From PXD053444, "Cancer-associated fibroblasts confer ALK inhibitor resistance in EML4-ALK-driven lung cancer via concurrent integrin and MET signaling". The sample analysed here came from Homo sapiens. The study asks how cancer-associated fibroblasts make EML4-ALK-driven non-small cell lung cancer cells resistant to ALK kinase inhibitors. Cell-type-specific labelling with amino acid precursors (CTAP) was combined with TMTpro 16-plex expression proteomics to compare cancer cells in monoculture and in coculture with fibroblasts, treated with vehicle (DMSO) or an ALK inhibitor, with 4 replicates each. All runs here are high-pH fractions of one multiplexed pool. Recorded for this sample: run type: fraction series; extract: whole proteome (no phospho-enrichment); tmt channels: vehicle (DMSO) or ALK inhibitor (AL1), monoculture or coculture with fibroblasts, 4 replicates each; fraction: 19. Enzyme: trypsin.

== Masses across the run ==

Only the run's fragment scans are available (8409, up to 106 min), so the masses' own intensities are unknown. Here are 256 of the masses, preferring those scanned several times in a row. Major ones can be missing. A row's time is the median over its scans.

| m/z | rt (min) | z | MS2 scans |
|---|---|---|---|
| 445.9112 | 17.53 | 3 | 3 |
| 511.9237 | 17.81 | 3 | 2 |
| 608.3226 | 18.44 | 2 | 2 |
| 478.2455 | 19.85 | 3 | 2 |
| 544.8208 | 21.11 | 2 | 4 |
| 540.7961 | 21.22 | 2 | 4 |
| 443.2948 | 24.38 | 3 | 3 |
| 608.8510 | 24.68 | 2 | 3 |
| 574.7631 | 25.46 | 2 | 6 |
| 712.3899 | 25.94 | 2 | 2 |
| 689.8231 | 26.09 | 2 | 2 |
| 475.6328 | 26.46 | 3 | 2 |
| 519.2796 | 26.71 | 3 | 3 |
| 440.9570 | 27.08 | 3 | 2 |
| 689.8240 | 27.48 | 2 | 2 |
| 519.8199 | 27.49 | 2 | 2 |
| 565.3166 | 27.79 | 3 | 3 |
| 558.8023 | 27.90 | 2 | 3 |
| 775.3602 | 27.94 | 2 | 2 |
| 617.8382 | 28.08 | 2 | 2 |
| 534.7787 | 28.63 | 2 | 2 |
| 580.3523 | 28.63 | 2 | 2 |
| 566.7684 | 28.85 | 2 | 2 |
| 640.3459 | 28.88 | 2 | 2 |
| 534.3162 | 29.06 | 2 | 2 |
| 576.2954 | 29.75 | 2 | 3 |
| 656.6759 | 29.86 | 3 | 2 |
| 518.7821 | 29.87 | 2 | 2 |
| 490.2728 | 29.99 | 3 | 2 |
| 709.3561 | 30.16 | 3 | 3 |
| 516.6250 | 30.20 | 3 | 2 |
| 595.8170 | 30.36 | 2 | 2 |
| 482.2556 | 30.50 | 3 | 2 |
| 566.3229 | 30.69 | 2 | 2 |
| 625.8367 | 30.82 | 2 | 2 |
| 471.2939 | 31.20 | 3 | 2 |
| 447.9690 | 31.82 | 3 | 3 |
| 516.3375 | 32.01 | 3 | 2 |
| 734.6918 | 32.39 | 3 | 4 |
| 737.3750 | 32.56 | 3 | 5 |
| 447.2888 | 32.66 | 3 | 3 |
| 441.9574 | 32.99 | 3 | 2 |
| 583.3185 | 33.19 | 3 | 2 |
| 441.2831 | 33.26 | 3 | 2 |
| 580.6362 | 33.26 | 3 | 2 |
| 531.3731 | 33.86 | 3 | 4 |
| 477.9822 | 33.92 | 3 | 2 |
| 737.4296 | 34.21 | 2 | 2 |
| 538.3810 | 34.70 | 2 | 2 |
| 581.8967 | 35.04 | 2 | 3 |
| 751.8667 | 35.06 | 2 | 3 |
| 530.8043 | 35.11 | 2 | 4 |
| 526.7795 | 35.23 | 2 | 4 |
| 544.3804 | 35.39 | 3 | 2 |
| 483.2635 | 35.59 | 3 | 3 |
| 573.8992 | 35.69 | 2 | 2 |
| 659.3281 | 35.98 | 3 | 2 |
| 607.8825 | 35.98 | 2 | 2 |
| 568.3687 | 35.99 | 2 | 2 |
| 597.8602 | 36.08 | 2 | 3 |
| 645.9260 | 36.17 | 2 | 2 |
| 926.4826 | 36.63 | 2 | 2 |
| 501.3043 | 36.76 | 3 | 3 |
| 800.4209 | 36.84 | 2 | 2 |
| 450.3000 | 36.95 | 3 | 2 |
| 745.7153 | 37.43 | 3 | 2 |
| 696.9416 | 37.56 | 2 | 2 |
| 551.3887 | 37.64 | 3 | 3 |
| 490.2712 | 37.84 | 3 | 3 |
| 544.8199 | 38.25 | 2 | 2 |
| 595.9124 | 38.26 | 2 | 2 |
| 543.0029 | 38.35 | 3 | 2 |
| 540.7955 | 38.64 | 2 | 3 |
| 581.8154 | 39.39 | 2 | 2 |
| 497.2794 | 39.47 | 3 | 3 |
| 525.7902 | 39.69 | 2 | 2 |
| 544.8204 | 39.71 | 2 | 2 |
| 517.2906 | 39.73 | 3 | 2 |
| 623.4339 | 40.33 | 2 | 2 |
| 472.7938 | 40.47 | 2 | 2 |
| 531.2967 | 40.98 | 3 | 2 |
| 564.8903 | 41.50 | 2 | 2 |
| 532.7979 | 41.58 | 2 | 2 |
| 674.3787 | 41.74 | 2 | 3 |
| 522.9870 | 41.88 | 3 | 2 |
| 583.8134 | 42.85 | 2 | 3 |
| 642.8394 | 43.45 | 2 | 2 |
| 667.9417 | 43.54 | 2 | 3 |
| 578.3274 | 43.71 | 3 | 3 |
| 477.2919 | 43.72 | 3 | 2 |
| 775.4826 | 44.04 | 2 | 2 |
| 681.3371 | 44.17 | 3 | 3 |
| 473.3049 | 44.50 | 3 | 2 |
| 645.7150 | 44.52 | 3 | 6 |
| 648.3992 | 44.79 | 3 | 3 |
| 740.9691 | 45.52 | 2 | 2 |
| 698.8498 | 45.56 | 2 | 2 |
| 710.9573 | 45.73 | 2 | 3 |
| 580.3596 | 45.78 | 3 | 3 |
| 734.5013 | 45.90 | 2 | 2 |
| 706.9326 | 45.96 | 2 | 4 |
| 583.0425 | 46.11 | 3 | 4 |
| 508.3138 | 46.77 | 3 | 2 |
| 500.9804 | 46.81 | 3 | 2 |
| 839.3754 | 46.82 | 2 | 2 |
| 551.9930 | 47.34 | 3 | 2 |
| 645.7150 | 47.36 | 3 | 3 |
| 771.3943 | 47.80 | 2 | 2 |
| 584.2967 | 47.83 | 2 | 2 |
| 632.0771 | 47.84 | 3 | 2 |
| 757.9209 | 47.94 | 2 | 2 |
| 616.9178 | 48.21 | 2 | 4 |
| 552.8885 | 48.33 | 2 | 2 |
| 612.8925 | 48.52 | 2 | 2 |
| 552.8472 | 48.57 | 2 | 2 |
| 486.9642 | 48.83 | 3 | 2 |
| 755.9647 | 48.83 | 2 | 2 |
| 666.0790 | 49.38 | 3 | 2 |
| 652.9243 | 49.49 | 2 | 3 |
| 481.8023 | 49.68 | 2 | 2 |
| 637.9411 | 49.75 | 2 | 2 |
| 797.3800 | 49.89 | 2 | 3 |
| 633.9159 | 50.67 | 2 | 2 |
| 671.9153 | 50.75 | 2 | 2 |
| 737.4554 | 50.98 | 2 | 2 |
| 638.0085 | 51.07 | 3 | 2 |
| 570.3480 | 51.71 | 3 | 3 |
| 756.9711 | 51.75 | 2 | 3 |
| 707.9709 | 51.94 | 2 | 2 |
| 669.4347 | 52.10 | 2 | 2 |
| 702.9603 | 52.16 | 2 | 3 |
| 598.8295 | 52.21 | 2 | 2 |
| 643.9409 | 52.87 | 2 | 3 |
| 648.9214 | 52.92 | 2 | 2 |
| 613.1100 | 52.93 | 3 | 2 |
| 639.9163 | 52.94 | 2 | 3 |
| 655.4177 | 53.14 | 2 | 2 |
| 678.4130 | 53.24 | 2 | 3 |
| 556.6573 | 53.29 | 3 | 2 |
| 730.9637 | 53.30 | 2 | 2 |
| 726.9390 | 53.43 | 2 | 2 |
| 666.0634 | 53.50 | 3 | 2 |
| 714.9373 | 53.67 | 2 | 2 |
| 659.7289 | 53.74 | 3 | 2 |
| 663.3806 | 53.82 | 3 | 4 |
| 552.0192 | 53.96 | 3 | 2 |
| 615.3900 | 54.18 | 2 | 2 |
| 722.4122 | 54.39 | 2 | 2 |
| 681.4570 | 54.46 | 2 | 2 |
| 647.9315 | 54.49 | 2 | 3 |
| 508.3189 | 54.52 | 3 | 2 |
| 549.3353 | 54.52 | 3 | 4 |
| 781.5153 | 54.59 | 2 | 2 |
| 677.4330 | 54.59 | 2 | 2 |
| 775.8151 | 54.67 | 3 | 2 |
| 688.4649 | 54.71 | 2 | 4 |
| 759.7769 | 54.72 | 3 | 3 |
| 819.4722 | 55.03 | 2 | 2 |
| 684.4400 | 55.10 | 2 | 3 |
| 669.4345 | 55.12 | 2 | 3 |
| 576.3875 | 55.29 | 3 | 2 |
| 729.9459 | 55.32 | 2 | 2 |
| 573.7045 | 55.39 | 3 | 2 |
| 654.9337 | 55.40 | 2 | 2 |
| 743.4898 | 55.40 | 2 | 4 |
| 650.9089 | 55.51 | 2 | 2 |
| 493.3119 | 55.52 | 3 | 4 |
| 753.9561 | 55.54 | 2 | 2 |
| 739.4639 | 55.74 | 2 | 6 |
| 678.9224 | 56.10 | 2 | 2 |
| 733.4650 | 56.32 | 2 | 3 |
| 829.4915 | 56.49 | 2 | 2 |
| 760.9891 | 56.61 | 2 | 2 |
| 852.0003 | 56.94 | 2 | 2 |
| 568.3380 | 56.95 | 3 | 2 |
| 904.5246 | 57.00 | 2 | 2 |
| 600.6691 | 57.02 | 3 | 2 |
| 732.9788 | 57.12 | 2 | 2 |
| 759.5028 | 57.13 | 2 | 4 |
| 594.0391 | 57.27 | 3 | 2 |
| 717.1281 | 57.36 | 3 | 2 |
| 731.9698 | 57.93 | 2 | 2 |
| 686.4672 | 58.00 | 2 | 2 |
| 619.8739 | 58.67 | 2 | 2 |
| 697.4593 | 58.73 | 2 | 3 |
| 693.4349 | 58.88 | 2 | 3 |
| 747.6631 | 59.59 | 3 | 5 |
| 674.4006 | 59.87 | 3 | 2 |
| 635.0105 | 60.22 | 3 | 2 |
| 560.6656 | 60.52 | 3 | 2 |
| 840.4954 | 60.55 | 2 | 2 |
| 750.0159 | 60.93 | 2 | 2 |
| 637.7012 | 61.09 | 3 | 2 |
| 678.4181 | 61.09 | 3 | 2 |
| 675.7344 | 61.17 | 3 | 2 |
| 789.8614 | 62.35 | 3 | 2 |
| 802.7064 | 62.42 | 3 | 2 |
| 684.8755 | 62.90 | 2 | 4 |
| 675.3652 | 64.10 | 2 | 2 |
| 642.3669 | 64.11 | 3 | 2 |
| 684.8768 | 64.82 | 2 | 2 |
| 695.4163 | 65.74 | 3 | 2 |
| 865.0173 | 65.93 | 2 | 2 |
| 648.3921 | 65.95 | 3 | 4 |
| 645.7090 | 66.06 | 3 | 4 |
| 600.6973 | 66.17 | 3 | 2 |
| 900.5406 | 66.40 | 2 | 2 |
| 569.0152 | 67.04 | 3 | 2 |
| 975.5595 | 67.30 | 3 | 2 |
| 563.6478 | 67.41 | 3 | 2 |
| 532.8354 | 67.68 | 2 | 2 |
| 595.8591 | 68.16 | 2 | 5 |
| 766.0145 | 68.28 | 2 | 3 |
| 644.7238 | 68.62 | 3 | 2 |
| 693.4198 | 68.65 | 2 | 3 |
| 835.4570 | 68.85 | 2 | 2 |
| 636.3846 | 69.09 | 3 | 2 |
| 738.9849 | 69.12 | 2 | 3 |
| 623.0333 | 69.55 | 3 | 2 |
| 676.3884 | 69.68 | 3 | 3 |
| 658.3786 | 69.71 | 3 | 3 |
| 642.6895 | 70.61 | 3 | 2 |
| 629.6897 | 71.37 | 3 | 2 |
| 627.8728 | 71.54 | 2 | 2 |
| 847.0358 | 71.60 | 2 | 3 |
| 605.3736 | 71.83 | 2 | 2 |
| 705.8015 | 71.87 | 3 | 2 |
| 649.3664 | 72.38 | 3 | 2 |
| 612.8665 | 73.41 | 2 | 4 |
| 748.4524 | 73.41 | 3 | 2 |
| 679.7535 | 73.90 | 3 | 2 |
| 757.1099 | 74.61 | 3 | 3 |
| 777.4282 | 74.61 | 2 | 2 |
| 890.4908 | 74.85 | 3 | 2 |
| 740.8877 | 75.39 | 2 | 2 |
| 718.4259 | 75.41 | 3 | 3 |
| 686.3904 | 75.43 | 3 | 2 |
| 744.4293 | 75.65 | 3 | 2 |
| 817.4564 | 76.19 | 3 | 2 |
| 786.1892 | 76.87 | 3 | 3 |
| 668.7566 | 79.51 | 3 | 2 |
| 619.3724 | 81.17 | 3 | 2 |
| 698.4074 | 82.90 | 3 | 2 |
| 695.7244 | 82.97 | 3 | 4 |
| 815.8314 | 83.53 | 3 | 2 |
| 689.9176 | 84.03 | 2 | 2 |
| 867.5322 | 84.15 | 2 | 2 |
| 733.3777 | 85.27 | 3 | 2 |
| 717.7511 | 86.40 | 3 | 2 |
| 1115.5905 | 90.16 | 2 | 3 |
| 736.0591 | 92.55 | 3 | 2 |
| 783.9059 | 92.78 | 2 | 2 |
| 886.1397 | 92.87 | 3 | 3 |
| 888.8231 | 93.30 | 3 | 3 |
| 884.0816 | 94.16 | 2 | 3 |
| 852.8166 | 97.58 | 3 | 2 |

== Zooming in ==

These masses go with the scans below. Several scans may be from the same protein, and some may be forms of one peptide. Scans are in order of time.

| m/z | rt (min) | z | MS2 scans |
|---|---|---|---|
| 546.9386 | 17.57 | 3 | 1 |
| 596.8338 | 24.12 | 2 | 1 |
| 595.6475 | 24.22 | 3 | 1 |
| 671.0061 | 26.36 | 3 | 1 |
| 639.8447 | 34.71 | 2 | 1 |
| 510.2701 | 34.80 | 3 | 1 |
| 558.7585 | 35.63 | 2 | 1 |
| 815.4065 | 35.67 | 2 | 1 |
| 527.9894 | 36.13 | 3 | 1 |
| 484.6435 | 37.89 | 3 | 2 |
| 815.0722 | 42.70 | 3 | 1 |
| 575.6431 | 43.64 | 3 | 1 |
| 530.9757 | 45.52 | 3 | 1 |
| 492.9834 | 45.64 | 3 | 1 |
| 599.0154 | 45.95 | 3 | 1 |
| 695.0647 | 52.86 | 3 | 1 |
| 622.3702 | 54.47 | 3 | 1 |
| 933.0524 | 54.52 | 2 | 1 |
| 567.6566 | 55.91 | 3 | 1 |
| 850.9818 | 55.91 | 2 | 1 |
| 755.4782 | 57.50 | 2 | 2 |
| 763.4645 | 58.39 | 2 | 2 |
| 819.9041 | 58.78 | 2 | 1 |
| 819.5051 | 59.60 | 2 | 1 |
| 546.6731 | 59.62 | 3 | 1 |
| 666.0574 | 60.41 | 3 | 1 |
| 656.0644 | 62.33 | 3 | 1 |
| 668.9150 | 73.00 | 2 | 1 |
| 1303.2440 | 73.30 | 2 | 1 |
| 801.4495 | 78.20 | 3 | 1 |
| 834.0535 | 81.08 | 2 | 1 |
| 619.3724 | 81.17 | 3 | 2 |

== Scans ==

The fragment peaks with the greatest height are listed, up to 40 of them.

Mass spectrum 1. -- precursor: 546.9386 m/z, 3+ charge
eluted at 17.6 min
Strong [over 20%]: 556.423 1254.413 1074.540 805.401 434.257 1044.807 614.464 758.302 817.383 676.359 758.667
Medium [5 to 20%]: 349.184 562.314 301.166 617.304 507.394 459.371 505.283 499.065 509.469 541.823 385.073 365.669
Candidate: [TMTpro]-EQNEAEERSSR - almost certain, 99%
From: Zinc finger protein 638 (ZNF638, Q14966)
Peak annotations: 349.184 y3, 434.257 b1, 505.283 y4, 562.314 b2, 617.304 y5-NH3, 676.359 b3, 805.401 b4, 817.383 y7-NH3

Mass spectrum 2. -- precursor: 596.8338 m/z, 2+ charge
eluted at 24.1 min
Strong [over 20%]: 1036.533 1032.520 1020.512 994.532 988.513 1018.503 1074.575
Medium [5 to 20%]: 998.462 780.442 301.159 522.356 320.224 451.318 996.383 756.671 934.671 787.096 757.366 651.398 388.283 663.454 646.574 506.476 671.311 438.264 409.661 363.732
Candidate: no peptide assigned

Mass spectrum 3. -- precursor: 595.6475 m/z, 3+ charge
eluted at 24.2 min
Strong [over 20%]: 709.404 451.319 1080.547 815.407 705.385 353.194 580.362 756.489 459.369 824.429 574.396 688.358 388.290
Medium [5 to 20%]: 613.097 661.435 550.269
Candidate: [TMTpro]-REDQQDEEK[TMTpro] - almost certain, 99%
From: Zinc finger CCCH domain-containing protein 13 (ZC3H13, Q5T200)
Peak annotations: 353.194 b3^2+, 451.319 y1, 580.362 y2, 688.358 b3-NH3, 705.385 b3, 709.404 y3, 824.429 y4, 1080.547 y6

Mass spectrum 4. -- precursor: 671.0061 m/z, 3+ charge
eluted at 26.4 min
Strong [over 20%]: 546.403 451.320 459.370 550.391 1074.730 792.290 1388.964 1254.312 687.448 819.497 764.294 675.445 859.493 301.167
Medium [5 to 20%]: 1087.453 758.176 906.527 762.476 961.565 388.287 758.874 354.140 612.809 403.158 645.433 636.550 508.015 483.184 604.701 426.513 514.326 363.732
Candidate: no peptide assigned

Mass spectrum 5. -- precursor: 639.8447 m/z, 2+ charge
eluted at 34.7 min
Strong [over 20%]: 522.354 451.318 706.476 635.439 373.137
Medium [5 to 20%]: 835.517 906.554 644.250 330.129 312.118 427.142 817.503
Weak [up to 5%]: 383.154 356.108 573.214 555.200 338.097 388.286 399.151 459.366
Candidate: NEEAEALAK[TMTpro] - almost certain, 99%
From: Ras-related protein Rab-23 (RAB23, Q9ULC3)
Peak annotations: 312.118 internal-EEA-H2O, 330.129 internal-EEA, 356.108 b3-NH3, 373.137 b3, 427.142 b4-NH3, 451.318 y1, 522.354 y2, 555.200 b5-H2O, 573.214 b5, 635.439 y3, 644.250 b6, 706.476 y4, 817.503 y5-H2O, 835.517 y5, 906.554 y6

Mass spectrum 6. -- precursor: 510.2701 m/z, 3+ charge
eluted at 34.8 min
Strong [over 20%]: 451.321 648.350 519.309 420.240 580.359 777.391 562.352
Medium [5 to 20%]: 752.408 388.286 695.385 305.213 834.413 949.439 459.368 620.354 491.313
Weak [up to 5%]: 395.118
Candidate: [TMTpro]-DVEEGDEK[TMTpro] - almost certain, 99%
From: Ribosome maturation protein SBDS (SBDS, Q9Y3A5)
Peak annotations: 305.213 whole tag, 420.240 b1, 451.321 y1, 491.313 a2, 519.309 b2, 562.352 y2-H2O, 580.359 y2, 620.354 a3, 648.350 b3, 695.385 y3, 752.408 y4, 777.391 b4, 834.413 b5, 949.439 b6

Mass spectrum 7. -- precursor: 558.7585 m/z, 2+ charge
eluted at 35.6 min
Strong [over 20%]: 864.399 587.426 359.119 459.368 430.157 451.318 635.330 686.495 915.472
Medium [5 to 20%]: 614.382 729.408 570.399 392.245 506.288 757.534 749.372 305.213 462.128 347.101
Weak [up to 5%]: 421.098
Candidate: [TMTpro]-SNENDFS - almost certain, 98%
From: THUMP domain-containing protein 1 (THUMPD1, Q9NXG2)
Peak annotations: 305.213 whole tag, 359.119 internal-END, 392.245 b1, 506.288 b2, 635.330 b3, 749.372 b4, 864.399 b5

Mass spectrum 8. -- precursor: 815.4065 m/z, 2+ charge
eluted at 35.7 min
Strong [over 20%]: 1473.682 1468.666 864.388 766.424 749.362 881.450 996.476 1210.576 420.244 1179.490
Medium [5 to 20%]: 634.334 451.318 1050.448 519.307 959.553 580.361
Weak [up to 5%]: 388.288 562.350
Candidate: [TMTpro]-DVDDDGEEK[TMTpro] - almost certain, 99%
From: ATP-binding cassette sub-family F member 1 (ABCF1, Q8NE71)
Peak annotations: 420.244 b1, 451.318 y1, 519.307 b2, 562.350 y2-H2O, 580.361 y2, 634.334 b3, 749.362 b4, 766.424 y4, 864.388 b5, 881.450 y5, 996.476 y6, 1050.448 b7, 1179.490 b8, 1210.576 y8

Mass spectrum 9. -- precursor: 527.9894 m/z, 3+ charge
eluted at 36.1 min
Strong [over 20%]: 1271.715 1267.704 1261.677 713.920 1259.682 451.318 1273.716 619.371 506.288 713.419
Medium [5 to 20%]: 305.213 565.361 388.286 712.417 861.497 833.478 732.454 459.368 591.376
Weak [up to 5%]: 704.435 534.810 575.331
Candidate: [TMTpro]-SNILERNK[TMTpro] - highly likely, 95%
From: Macrophage-capping protein (CAPG, P40121)
Peak annotations: 305.213 whole tag, 451.318 y1, 506.288 b2, 565.361 y2, 591.376 a3, 619.371 b3, 704.435 y3-NH3, 732.454 b4, 833.478 y4-NH3, 861.497 b5

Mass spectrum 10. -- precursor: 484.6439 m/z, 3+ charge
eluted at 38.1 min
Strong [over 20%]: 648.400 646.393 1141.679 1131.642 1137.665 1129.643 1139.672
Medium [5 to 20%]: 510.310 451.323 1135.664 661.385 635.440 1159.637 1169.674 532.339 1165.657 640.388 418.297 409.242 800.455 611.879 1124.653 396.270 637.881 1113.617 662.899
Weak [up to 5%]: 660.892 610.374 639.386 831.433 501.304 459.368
Candidate: [TMTpro]-LNERLAK[TMTpro] - highly likely, 90%
From: 60 kDa heat shock protein, mitochondrial (HSPD1, P10809)
Peak annotations: 396.270 y4^2+, 409.242 b4^2+, 418.297 b1, 451.323 y1, 501.304 b6^2+, 532.339 b2, 635.440 y3, 661.385 b3, 800.455 b4-NH3

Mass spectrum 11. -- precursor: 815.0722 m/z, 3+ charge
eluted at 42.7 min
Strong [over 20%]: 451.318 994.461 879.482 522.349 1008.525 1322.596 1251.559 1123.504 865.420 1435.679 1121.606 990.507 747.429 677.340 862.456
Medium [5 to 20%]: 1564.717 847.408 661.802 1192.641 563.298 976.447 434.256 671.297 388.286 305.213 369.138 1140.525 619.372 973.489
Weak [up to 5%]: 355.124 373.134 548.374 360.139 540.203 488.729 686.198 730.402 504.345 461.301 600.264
Candidate: [TMTpro]-EENSTEEQALEDQNAK[TMTpro] - almost certain, 99%
From: Something about silencing protein 10 (UTP3, Q9NQZ2)
Peak annotations: 305.213 whole tag, 355.124 internal-EDQ-H2O, 360.139 internal-TEE, 373.134 internal-EDQ, 434.256 b1, 451.318 y1, 504.345 y2-H2O, 522.349 y2, 563.298 b2, 619.372 y3-NH3, 677.340 b3, 747.429 y4-NH3, 847.408 b5-H2O, 862.456 y5-NH3, 865.420 b5, 879.482 y5, 976.447 b6-H2O, 990.507 y6-H2O, 994.461 b6, 1008.525 y6, 1121.606 y7, 1123.504 b7, 1192.641 y8, 1251.559 b8, 1322.596 b9, 1435.679 b10, 1564.717 b11

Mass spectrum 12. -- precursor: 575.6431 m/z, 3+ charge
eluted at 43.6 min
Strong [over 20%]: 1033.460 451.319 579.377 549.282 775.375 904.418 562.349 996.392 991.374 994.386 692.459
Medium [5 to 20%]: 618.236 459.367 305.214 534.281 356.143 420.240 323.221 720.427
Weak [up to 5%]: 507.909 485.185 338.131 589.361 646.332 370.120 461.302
Candidate: [TMTpro]-DEPEEELQK[TMTpro] - almost certain, 99%
From: Treacle protein (TCOF1, Q13428)
Peak annotations: 305.214 whole tag, 338.131 internal-EPE-H2O, 356.143 internal-EPE, 420.240 b1, 451.319 y1, 485.185 internal-EPEE, 549.282 b2, 562.349 y2-NH3, 579.377 y2, 646.332 b3, 692.459 y3, 775.375 b4, 904.418 b5, 1033.460 b6

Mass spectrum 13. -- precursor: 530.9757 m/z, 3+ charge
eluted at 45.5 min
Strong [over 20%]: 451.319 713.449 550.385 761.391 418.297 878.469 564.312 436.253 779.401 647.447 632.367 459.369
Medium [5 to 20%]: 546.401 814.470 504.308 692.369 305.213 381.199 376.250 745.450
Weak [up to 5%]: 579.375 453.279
Candidate: [TMTpro]-MQQSVYVK[TMTpro] - almost certain, 99%
From: Kinectin (KTN1, Q86UP2)
Peak annotations: 305.213 whole tag, 436.253 b1, 451.319 y1, 550.385 y2, 564.312 b2, 692.369 b3, 713.449 y3, 761.391 b4-H2O, 779.401 b4, 878.469 b5

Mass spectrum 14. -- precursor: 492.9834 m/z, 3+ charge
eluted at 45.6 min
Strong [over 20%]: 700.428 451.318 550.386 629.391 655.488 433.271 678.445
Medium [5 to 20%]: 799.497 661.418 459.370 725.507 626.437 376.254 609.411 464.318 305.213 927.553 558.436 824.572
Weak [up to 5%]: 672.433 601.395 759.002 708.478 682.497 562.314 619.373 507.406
Candidate: [TMTpro]-AGPVAVQVK[TMTpro] - almost certain, 99%
From: Treacle protein (TCOF1, Q13428)
Peak annotations: 305.213 whole tag, 376.254 b1, 433.271 b2, 451.318 y1, 550.386 y2, 601.395 a4, 629.391 b4, 661.418 y3-NH3, 672.433 a5, 678.445 y3, 700.428 b5, 799.497 b6, 927.553 b7

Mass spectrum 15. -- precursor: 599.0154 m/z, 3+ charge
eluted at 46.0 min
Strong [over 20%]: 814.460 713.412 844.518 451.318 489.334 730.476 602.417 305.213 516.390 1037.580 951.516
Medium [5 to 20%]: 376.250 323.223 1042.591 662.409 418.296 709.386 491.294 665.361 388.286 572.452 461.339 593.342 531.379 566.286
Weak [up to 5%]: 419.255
Candidate: [TMTpro]-AILQNHTDFK[TMTpro] - almost certain, 99%
From: Histone-arginine methyltransferase CARM1 (CARM1, Q86X55)
Peak annotations: 305.213 whole tag, 376.250 b1, 451.318 y1, 461.339 a2, 489.334 b2, 491.294 b6^2+, 593.342 prec-NH3^3+, 602.417 b3, 713.412 y3, 730.476 b4, 814.460 y4, 844.518 b5, 951.516 y5

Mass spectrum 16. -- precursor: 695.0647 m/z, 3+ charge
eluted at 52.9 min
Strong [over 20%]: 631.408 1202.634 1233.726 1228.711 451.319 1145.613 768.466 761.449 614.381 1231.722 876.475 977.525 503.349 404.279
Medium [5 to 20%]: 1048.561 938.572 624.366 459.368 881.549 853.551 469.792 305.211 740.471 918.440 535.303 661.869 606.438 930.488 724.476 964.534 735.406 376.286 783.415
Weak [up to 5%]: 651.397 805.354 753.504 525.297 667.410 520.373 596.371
Candidate: [TMTpro]-VVQHLGPATDFYK[TMTpro] - almost certain, 99%
From: Protein transport protein Sec24B (SEC24B, O95487)
Peak annotations: 376.286 a1, 404.279 b1, 451.319 y1, 469.792 b6^2+, 503.349 b2, 596.371 y2-H2O, 614.381 y2, 631.408 b3, 661.869 b10^2+, 735.406 b11^2+, 740.471 a4, 761.449 y3, 768.466 b4, 853.551 a5, 876.475 y4, 881.549 b5, 938.572 b6, 977.525 y5, 1048.561 y6, 1145.613 y7, 1202.634 y8

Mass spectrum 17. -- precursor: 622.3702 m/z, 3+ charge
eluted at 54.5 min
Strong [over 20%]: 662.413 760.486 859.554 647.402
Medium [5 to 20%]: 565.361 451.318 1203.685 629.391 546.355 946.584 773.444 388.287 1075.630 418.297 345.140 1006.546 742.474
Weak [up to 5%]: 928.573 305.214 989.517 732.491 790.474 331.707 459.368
Candidate: [TMTpro]-LQTLVSEQPNK[TMTpro] - almost certain, 99%
From: Kinectin (KTN1, Q86UP2)
Peak annotations: 305.214 whole tag, 331.707 y3^2+, 345.140 internal-SEQ, 418.297 b1, 451.318 y1, 546.355 b2, 565.361 y2, 629.391 b3-H2O, 647.402 b3, 662.413 y3, 732.491 a4, 742.474 b4-H2O, 760.486 b4, 773.444 y4-NH3, 790.474 y4, 859.554 b5, 928.573 b6-H2O, 946.584 b6, 989.517 y6-NH3, 1006.546 y6, 1075.630 b7, 1203.685 b8

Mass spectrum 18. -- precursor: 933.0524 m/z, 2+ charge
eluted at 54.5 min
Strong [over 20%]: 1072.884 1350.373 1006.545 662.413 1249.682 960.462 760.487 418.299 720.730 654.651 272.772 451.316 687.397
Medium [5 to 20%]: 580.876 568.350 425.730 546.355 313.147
The same neutral mass as scan 17, in a different charge state and at about the same time. Shared peaks include scan 17's b1, b2, b4, y1, y3 and y6.
Candidate: [TMTpro]-LQTLVSEQPNK[TMTpro] - almost certain, 99%
From: Kinectin (KTN1, Q86UP2)
Peak annotations: 418.299 b1, 451.316 y1, 546.355 b2, 662.413 y3, 760.487 b4, 1006.545 y6

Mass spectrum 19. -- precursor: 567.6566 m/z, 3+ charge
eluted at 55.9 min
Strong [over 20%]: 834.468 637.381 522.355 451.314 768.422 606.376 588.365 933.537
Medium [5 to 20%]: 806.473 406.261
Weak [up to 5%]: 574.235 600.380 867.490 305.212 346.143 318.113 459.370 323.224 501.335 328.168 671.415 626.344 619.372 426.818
Candidate: [TMTpro]-TISPMVMDAK[TMTpro] - almost certain, 99%
From: Vinculin (VCL, P18206)
Peak annotations: 305.212 whole tag, 318.113 internal-MDA, 328.168 internal-PMV, 346.143 internal-VMD, 406.261 b1, 451.314 y1, 501.335 b2-H2O, 522.355 y2, 574.235 internal-PMVMD, 588.365 b3-H2O, 606.376 b3, 619.372 y3-H2O, 637.381 y3, 768.422 y4, 806.473 a5, 834.468 b5, 867.490 y5, 933.537 b6

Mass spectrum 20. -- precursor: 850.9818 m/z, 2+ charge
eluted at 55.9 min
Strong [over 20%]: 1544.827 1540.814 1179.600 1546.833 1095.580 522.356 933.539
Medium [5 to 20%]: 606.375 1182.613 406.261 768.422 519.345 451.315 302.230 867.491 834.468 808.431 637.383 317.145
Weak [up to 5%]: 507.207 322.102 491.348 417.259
The same neutral mass as scan 19, at another charge and at about the same time. Recurring here: scan 19's b3, b5, b6, y1, y2, y3, y4 and y5.
Candidate: [TMTpro]-TISPMVMDAK[TMTpro] - almost certain, 99%
From: Vinculin (VCL, P18206)
Peak annotations: 406.261 b1, 451.315 y1, 491.348 a2, 519.345 b2, 522.356 y2, 606.375 b3, 637.383 y3, 768.422 y4, 834.468 b5, 867.491 y5, 933.539 b6, 1095.580 y7, 1179.600 b8, 1182.613 y8

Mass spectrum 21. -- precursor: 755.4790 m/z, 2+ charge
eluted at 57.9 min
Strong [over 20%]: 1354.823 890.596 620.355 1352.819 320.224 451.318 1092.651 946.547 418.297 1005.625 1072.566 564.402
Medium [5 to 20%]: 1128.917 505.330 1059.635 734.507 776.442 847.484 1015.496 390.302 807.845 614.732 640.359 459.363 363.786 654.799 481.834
Candidate: [TMTpro]-LSDGVAVLK[TMTpro] - almost certain, 99%
From: 60 kDa heat shock protein, mitochondrial (HSPD1, P10809)
Peak annotations: 390.302 a1, 418.297 b1, 451.318 y1, 505.330 b2, 564.402 y2, 620.355 b3, 734.507 y4, 776.442 b5, 847.484 b6, 890.596 y6, 946.547 b7, 1005.625 y7, 1059.635 b8, 1092.651 y8

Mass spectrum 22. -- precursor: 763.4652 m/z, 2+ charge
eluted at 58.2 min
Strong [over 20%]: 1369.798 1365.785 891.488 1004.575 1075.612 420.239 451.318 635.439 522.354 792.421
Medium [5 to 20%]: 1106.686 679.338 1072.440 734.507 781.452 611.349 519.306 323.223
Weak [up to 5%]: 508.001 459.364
Candidate: [TMTpro]-DVC[Carbamidomethyl]IVLAK[TMTpro] - almost certain, 99%
From: Charged multivesicular body protein 3 (CHMP3, Q9Y3E7)
Peak annotations: 420.239 b1, 451.318 y1, 519.306 b2, 522.354 y2, 635.439 y3, 679.338 b3, 734.507 y4, 792.421 b4, 891.488 b5, 1004.575 b6, 1075.612 b7, 1106.686 y7

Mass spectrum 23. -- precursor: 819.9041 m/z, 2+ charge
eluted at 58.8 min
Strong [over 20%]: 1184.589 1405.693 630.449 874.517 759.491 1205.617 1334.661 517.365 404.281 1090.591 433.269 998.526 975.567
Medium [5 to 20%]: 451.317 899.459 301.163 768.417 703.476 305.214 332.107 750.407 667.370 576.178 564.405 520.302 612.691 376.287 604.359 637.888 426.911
Candidate: [TMTpro]-VLIEDTDDEANT - almost certain, 99%
From: Solute carrier family 53 member 1 (XPR1, Q9UBH6)
Peak annotations: 305.214 whole tag, 332.107 internal-DTD, 376.287 a1, 404.281 b1, 517.365 b2, 630.449 b3, 759.491 b4, 874.517 b5, 975.567 b6, 1090.591 b7, 1205.617 b8, 1334.661 b9, 1405.693 b10

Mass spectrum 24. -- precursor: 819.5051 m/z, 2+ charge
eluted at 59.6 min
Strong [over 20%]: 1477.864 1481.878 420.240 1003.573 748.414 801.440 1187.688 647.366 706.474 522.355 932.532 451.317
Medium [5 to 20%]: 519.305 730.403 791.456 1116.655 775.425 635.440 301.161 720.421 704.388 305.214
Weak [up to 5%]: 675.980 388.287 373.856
Candidate: [TMTpro]-DVQTALALAK[TMTpro] - almost certain, 99%
From: 3-hydroxyacyl-CoA dehydrogenase type-2 (HSD17B10, Q99714)
Peak annotations: 305.214 whole tag, 420.240 b1, 451.317 y1, 519.305 b2, 522.355 y2, 635.440 y3, 647.366 b3, 706.474 y4, 720.421 a4, 730.403 b4-H2O, 748.414 b4, 801.440 b5-H2O, 932.532 b6, 1003.573 b7, 1116.655 b8, 1187.688 b9

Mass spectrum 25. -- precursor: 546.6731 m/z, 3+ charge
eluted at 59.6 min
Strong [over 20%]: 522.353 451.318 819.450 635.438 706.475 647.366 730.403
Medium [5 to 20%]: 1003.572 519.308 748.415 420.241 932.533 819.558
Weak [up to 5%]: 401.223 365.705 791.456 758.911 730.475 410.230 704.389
Same neutral mass as scan 24, at another charge and at about the same time. Recurring here: that scan's b3, b4, b6, b7, y1, y2, y3 and y4.
Candidate: [TMTpro]-DVQTALALAK[TMTpro] - almost certain, 99%
From: 3-hydroxyacyl-CoA dehydrogenase type-2 (HSD17B10, Q99714)
Peak annotations: 420.241 b1, 451.318 y1, 519.308 b2, 522.353 y2, 635.438 y3, 647.366 b3, 706.475 y4, 730.403 b4-H2O, 748.415 b4, 791.456 a5, 819.450 b5, 819.558 y5, 932.533 b6, 1003.572 b7

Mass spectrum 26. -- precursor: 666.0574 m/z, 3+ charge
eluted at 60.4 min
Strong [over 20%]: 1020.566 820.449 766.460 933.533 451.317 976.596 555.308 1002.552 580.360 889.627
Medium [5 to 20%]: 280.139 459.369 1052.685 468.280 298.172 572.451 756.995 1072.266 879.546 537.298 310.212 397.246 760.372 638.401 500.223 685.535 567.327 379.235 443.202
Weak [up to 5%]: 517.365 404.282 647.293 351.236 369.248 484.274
Candidate: [TMTpro]-YSPPAISPLVSEK[TMTpro] - almost certain, 99%
From: Ubiquitin carboxyl-terminal hydrolase 10 (USP10, Q14694)
Peak annotations: 310.212 internal-PLV, 379.235 internal-PPAI, 397.246 internal-SPLV, 451.317 y1, 468.280 b1, 537.298 b2-H2O, 555.308 b2, 580.360 y2, 766.460 y4, 820.449 b5, 879.546 y5, 933.533 b6, 976.596 y6, 1002.552 b7-H2O, 1020.566 b7

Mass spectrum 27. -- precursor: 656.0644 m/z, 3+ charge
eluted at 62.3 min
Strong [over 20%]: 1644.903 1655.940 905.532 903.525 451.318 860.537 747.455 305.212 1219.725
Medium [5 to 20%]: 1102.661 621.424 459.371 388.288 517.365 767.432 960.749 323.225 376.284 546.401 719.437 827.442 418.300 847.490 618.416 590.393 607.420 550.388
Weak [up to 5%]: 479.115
Candidate: [TMTpro]-VLTELLEQERK[TMTpro] - almost certain, 99%
From: Treacle protein (TCOF1, Q13428)
Peak annotations: 305.212 whole tag, 376.284 a1, 451.318 y1, 517.365 b2, 590.393 y2-NH3, 607.420 y2, 618.416 b3, 719.437 y3-NH3, 747.455 b4, 847.490 y4-NH3, 860.537 b5, 1102.661 b7, 1219.725 y7

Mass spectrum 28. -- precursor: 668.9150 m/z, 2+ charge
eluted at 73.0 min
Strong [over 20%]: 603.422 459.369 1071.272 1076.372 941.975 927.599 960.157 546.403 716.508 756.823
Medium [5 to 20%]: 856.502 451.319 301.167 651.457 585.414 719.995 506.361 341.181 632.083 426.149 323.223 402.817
Candidate: no confident match

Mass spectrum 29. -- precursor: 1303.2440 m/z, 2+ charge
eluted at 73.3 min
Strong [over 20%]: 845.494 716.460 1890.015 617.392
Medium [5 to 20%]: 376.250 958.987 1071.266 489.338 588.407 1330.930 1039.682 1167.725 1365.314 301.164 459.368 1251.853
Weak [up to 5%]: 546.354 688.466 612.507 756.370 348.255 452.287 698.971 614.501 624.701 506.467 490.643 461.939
Candidate: [TMTpro]-AIVQC[Carbamidomethyl]IPAWLRFIQC[Carbamidomethyl]LRR as its M+1 isotope - about even, 50%
From: Solute carrier family 53 member 1 (XPR1, Q9UBH6), if the peptide is right
Peak annotations: 348.255 a1, 376.250 b1, 489.338 b2, 588.407 b3, 688.466 a4, 716.460 b4, 845.494 y6

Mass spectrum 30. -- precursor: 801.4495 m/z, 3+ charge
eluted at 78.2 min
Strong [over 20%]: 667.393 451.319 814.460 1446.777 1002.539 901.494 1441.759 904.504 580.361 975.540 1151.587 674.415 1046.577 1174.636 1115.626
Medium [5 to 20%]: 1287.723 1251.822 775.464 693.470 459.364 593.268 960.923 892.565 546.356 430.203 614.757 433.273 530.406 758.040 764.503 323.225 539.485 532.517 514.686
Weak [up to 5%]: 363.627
Candidate: [TMTpro]-QIQTEAAQLLTSFSEK[TMTpro] - almost certain, 99%
From: Regulator of microtubule dynamics protein 1 (RMDN1, Q96DB5)
Peak annotations: 433.273 b1, 451.319 y1, 546.356 b2, 580.361 y2, 667.393 y3, 674.415 b3, 775.464 b4, 814.460 y4, 901.494 y5, 904.504 b5, 975.540 b6, 1002.539 y6, 1046.577 b7, 1115.626 y7, 1174.636 b8, 1287.723 b9

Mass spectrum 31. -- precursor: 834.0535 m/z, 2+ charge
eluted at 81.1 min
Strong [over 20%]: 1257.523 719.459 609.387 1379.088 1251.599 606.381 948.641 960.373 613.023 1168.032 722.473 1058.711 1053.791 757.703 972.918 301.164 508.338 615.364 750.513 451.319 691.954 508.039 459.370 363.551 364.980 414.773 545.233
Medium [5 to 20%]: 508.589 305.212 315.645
Candidate: [TMTpro]-STLLLLLTGK[TMTpro] - almost certain, 99%
From: ATP-binding cassette sub-family F member 1 (ABCF1, Q8NE71)
Peak annotations: 305.212 whole tag, 451.319 y1, 508.338 y2, 606.381 b3, 609.387 y3, 719.459 b4, 722.473 y4, 948.641 y6, 1058.711 b7

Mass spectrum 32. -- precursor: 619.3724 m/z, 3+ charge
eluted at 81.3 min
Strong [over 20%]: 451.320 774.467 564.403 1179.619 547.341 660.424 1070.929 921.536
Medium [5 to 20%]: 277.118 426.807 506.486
Candidate: [TMTpro]-LEINFEELLK[TMTpro] - almost certain, 99%
From: Nexilin (NEXN, Q0ZGT2)
Peak annotations: 277.118 internal-FE, 451.320 y1, 547.341 b2, 564.403 y2, 660.424 b3, 774.467 b4, 921.536 b5, 1179.619 b7

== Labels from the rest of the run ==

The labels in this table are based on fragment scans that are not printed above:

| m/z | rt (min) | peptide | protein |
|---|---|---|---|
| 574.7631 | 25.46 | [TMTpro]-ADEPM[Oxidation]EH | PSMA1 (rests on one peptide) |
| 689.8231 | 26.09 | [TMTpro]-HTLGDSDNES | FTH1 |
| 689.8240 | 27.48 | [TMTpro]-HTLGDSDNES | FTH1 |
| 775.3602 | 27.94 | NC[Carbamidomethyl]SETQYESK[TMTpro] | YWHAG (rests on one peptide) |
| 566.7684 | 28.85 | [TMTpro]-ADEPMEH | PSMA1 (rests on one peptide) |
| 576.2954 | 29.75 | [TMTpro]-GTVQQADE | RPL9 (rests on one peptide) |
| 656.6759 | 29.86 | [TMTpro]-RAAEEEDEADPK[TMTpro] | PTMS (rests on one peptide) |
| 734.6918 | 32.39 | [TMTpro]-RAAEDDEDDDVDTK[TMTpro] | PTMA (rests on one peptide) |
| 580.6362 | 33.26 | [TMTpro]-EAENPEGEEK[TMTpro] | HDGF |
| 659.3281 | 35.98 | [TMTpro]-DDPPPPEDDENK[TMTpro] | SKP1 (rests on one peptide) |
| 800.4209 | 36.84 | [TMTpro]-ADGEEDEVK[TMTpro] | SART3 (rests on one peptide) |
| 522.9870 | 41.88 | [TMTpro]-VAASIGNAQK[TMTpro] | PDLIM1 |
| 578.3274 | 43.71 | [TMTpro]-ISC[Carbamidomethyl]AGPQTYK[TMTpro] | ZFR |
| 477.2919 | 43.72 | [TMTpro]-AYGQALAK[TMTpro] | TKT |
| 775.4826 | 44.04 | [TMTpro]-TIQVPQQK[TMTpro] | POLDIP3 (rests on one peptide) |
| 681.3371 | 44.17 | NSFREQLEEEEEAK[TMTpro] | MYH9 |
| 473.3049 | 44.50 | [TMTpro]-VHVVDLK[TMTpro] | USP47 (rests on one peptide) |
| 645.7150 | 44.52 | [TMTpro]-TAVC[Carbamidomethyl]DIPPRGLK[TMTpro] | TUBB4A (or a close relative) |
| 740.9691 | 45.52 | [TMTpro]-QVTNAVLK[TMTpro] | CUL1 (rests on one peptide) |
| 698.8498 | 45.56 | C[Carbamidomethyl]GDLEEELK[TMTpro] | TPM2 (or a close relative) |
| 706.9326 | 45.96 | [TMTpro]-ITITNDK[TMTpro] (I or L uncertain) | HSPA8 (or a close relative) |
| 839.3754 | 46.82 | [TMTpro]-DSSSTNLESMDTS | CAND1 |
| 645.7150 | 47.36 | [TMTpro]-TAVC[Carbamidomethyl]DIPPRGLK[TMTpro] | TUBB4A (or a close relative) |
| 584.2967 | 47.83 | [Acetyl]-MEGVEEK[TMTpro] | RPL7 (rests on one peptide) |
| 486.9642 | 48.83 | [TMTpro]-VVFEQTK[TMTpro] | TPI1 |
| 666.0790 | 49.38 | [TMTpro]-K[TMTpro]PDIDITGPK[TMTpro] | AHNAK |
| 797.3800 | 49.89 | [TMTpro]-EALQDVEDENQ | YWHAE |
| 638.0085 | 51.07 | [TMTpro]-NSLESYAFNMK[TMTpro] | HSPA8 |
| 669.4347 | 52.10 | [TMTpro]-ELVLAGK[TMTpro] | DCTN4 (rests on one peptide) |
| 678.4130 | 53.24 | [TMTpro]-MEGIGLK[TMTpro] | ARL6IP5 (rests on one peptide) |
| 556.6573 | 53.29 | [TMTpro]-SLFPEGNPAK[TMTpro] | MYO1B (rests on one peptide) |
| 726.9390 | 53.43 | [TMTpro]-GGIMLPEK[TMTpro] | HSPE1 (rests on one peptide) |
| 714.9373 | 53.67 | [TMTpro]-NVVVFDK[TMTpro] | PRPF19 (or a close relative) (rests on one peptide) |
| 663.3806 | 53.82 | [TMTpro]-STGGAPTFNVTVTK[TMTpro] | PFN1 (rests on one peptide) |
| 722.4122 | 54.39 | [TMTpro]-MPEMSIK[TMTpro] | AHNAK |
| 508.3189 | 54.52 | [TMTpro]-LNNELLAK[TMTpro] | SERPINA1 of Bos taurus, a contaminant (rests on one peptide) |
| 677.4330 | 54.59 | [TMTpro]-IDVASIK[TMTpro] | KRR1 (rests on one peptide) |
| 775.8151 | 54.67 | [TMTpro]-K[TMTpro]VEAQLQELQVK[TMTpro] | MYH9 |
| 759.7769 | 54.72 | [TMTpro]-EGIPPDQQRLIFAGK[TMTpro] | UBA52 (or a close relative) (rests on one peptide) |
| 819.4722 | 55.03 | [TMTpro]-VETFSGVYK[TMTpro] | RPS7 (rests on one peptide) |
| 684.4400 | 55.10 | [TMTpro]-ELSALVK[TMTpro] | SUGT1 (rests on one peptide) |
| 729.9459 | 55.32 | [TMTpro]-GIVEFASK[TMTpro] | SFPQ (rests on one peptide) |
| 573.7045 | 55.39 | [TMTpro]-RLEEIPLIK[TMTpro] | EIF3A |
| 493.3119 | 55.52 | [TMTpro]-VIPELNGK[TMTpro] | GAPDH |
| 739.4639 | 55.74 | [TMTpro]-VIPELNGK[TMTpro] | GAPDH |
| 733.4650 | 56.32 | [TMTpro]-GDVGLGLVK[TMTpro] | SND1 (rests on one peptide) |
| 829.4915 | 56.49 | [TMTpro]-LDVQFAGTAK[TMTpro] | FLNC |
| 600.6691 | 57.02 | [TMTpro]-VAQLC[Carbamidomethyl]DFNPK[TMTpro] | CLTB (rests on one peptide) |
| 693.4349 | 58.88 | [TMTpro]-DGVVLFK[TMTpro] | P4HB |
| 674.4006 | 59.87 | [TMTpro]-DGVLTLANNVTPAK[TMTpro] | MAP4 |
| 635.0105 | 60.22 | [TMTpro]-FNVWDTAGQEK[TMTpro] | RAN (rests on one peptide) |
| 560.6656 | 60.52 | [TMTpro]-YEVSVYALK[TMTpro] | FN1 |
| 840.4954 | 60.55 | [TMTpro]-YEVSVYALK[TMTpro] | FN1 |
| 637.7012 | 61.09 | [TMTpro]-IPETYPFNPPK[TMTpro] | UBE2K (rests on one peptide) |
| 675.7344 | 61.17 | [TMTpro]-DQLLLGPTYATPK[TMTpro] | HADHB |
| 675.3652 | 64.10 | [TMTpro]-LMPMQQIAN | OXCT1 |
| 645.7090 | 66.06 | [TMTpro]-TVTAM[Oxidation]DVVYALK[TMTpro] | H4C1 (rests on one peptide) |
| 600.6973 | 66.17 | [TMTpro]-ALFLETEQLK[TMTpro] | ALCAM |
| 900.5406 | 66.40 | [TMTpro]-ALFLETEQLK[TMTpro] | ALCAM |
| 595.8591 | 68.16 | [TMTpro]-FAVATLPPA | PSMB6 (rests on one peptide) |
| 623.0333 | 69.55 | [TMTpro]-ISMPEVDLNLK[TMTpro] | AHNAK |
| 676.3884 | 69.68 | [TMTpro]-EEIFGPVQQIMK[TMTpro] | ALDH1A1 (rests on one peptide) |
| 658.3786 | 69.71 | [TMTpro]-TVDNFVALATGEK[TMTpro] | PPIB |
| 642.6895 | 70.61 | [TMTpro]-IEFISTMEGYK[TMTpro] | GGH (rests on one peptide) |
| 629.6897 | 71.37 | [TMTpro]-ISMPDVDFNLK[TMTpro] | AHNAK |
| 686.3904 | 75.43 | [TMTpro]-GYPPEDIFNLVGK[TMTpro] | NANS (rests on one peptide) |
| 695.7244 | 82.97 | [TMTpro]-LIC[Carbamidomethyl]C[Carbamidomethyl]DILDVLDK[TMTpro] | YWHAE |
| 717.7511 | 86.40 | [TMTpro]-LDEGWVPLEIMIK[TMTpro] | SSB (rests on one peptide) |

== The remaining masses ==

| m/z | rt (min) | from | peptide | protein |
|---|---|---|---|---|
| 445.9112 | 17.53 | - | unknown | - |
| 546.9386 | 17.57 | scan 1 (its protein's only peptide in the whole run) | [TMTpro]-EQNEAEERSSR | ZNF638 (rests on one peptide) |
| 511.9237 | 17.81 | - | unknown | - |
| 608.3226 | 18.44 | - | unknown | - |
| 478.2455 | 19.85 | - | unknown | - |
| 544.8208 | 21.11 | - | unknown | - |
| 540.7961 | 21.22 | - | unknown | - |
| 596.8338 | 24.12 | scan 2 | unknown | - |
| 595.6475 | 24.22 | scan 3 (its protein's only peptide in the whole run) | [TMTpro]-REDQQDEEK[TMTpro] | ZC3H13 (rests on one peptide) |
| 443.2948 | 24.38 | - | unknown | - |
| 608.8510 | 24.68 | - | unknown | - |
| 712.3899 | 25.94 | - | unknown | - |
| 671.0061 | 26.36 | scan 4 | unknown | - |
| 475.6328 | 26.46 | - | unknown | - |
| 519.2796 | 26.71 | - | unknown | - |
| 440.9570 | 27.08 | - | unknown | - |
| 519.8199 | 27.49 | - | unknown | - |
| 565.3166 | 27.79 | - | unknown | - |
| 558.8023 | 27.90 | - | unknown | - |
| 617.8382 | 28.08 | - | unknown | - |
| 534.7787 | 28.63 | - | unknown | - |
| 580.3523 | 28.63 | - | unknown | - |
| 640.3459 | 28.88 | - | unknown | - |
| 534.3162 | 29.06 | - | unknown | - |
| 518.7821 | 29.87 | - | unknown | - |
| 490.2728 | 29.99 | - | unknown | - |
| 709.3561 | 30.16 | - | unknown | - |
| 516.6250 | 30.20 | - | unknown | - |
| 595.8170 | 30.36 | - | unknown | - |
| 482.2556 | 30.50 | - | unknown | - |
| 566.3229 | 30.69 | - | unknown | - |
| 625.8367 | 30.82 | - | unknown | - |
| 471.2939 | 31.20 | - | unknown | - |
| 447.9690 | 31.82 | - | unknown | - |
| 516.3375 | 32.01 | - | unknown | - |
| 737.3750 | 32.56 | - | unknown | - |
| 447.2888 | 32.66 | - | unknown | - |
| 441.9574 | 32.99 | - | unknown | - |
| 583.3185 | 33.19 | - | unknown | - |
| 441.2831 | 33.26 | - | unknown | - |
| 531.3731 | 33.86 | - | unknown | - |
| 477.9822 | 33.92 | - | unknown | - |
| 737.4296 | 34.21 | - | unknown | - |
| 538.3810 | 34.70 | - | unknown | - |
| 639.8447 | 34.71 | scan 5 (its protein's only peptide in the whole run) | NEEAEALAK[TMTpro] | RAB23 (rests on one peptide) |
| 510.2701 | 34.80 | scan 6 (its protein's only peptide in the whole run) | [TMTpro]-DVEEGDEK[TMTpro] | SBDS (rests on one peptide) |
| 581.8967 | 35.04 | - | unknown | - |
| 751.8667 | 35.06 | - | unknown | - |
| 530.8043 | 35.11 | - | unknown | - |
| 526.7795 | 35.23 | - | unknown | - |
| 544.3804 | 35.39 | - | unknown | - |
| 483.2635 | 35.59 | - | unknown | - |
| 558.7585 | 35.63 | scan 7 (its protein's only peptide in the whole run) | [TMTpro]-SNENDFS | THUMPD1 (rests on one peptide) |
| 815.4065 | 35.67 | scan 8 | [TMTpro]-DVDDDGEEK[TMTpro] | ABCF1 |
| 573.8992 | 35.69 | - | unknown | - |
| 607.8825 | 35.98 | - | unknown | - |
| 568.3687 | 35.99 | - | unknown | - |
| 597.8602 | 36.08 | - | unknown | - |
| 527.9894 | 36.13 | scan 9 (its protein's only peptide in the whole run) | [TMTpro]-SNILERNK[TMTpro] | CAPG (rests on one peptide) |
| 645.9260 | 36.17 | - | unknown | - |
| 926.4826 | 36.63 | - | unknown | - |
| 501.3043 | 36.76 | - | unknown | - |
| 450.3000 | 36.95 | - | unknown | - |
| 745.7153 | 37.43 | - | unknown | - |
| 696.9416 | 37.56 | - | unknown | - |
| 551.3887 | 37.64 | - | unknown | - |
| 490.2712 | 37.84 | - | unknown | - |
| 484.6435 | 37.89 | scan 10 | [TMTpro]-LNERLAK[TMTpro] | HSPD1 |
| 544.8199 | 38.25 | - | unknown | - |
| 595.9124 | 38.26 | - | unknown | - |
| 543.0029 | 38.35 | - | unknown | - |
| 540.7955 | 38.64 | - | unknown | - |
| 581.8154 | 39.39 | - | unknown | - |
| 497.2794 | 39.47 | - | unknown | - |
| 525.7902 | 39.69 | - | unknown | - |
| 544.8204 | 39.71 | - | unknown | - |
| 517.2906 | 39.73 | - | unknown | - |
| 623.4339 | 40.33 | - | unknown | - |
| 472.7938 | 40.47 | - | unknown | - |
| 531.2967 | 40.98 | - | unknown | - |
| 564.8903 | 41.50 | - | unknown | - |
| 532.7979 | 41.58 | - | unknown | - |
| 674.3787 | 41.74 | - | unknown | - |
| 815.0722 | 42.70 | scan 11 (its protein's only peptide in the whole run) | [TMTpro]-EENSTEEQALEDQNAK[TMTpro] | UTP3 (rests on one peptide) |
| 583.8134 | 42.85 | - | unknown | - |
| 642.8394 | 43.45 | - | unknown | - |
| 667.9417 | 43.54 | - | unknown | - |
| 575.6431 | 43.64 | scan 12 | [TMTpro]-DEPEEELQK[TMTpro] | TCOF1 |
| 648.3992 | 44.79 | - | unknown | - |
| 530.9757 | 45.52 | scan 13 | [TMTpro]-MQQSVYVK[TMTpro] | KTN1 |
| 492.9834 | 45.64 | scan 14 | [TMTpro]-AGPVAVQVK[TMTpro] | TCOF1 |
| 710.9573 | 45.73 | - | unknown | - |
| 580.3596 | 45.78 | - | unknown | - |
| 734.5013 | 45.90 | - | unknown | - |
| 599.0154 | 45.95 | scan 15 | [TMTpro]-AILQNHTDFK[TMTpro] | CARM1 |
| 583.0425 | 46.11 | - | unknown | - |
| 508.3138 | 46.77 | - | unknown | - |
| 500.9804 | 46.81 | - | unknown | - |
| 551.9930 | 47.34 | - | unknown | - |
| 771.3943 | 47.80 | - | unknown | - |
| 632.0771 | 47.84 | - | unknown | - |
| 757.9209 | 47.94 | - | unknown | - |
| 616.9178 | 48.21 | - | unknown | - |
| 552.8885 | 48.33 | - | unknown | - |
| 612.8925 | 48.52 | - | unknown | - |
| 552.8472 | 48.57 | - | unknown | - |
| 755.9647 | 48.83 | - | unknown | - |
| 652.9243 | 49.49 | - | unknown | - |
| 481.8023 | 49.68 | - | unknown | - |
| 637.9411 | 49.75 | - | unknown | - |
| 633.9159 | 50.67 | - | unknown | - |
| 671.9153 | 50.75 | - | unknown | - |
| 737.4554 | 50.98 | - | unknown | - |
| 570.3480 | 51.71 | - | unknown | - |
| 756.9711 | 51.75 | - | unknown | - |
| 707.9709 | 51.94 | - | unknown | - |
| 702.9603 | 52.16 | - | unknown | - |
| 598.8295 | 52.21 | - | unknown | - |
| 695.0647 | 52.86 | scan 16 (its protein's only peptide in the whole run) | [TMTpro]-VVQHLGPATDFYK[TMTpro] | SEC24B (rests on one peptide) |
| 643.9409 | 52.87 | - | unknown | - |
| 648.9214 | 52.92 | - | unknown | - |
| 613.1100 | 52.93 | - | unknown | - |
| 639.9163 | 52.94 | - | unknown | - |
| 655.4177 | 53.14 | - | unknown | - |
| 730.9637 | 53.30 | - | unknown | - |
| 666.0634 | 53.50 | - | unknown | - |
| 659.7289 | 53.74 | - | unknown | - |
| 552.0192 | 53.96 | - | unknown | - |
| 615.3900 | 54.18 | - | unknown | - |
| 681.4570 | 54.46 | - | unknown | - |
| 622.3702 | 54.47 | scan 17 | [TMTpro]-LQTLVSEQPNK[TMTpro] | KTN1 |
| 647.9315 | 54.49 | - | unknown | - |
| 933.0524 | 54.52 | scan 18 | [TMTpro]-LQTLVSEQPNK[TMTpro] | KTN1 |
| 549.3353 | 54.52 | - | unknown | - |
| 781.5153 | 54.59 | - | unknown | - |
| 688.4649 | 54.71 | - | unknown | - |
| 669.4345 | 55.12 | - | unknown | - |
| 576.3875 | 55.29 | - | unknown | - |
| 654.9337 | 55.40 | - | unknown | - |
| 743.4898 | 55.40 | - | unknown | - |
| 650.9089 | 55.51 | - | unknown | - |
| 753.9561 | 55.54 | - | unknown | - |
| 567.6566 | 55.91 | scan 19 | [TMTpro]-TISPMVMDAK[TMTpro] | VCL |
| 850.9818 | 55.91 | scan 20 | [TMTpro]-TISPMVMDAK[TMTpro] | VCL |
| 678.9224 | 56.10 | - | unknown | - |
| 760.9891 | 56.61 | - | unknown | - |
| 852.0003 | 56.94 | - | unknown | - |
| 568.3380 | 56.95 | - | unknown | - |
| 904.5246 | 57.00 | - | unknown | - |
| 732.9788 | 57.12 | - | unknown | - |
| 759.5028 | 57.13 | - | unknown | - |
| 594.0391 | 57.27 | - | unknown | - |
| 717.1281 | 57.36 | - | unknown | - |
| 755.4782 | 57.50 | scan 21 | [TMTpro]-LSDGVAVLK[TMTpro] | HSPD1 |
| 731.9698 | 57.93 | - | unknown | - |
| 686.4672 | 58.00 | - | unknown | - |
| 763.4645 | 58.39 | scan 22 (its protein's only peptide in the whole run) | [TMTpro]-DVC[Carbamidomethyl]IVLAK[TMTpro] | CHMP3 (rests on one peptide) |
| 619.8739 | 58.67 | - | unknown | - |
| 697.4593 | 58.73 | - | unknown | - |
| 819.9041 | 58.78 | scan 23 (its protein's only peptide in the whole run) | [TMTpro]-VLIEDTDDEANT | XPR1 (rests on one peptide) |
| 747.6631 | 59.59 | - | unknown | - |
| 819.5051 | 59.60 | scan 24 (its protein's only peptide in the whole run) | [TMTpro]-DVQTALALAK[TMTpro] | HSD17B10 (rests on one peptide) |
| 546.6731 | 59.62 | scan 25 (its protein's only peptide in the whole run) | [TMTpro]-DVQTALALAK[TMTpro] | HSD17B10 (rests on one peptide) |
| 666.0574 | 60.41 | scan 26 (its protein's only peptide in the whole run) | [TMTpro]-YSPPAISPLVSEK[TMTpro] | USP10 (rests on one peptide) |
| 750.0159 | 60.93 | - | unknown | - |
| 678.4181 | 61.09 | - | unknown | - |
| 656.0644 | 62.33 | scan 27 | [TMTpro]-VLTELLEQERK[TMTpro] | TCOF1 |
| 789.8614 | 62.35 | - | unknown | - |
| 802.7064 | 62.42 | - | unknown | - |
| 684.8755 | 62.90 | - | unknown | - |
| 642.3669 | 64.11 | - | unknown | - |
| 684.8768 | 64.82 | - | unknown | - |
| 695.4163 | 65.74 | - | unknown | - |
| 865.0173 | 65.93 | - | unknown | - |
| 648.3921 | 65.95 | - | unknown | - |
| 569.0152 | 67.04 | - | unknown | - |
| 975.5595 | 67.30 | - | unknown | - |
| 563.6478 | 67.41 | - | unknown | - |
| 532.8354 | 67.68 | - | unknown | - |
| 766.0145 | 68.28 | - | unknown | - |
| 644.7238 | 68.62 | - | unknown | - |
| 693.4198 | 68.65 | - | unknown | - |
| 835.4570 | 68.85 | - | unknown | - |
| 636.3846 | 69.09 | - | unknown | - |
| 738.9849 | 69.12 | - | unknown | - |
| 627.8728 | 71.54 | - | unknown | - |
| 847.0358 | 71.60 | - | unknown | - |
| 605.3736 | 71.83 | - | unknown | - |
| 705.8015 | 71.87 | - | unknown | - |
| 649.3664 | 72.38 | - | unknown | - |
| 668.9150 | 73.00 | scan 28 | unknown | - |
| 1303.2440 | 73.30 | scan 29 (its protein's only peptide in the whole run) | [TMTpro]-AIVQC[Carbamidomethyl]IPAWLRFIQC[Carbamidomethyl]LRR as its M+1 isotope (uncertain) | XPR1, if the peptide is right (rests on one peptide) |
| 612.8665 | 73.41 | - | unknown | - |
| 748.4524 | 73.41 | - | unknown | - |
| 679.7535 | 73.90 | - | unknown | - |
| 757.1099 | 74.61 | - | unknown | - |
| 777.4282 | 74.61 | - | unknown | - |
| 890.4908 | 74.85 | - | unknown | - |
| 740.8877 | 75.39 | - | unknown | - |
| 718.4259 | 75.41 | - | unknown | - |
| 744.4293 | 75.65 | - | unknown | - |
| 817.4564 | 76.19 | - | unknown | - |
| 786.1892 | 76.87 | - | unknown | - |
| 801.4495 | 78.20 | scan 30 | [TMTpro]-QIQTEAAQLLTSFSEK[TMTpro] | RMDN1 |
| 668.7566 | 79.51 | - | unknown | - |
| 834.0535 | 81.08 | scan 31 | [TMTpro]-STLLLLLTGK[TMTpro] | ABCF1 |
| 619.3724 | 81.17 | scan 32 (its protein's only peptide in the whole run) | [TMTpro]-LEINFEELLK[TMTpro] | NEXN (rests on one peptide) |
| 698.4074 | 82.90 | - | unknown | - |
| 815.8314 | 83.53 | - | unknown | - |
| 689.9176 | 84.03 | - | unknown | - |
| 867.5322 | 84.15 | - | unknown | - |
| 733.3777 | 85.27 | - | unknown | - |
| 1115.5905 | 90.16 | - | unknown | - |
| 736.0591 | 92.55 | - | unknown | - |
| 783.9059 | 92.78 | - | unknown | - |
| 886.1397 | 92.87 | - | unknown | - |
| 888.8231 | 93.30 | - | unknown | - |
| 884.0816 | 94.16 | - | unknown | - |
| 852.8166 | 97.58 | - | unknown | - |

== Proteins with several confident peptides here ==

- Scans 8 and 31: 2 peptides of ATP-binding cassette sub-family F member 1 (ABCF1, Q8NE71). These scans cover residues 87-95 and 665-674 of its 845 residues.
- Scans 10 and 21: 2 peptides of 60 kDa heat shock protein, mitochondrial (HSPD1, P10809). These scans cover residues 390-405 of its 573 residues.
- Scans 12, 14 and 27: 3 peptides of Treacle protein (TCOF1, Q13428). These scans cover residues 592-600, 1318-1328 and 1415-1423 of its 1488 residues.
- Scans 13, 17 and 18: 2 peptides of Kinectin (KTN1, Q86UP2). These scans cover residues 671-678 and 717-727 of its 1357 residues.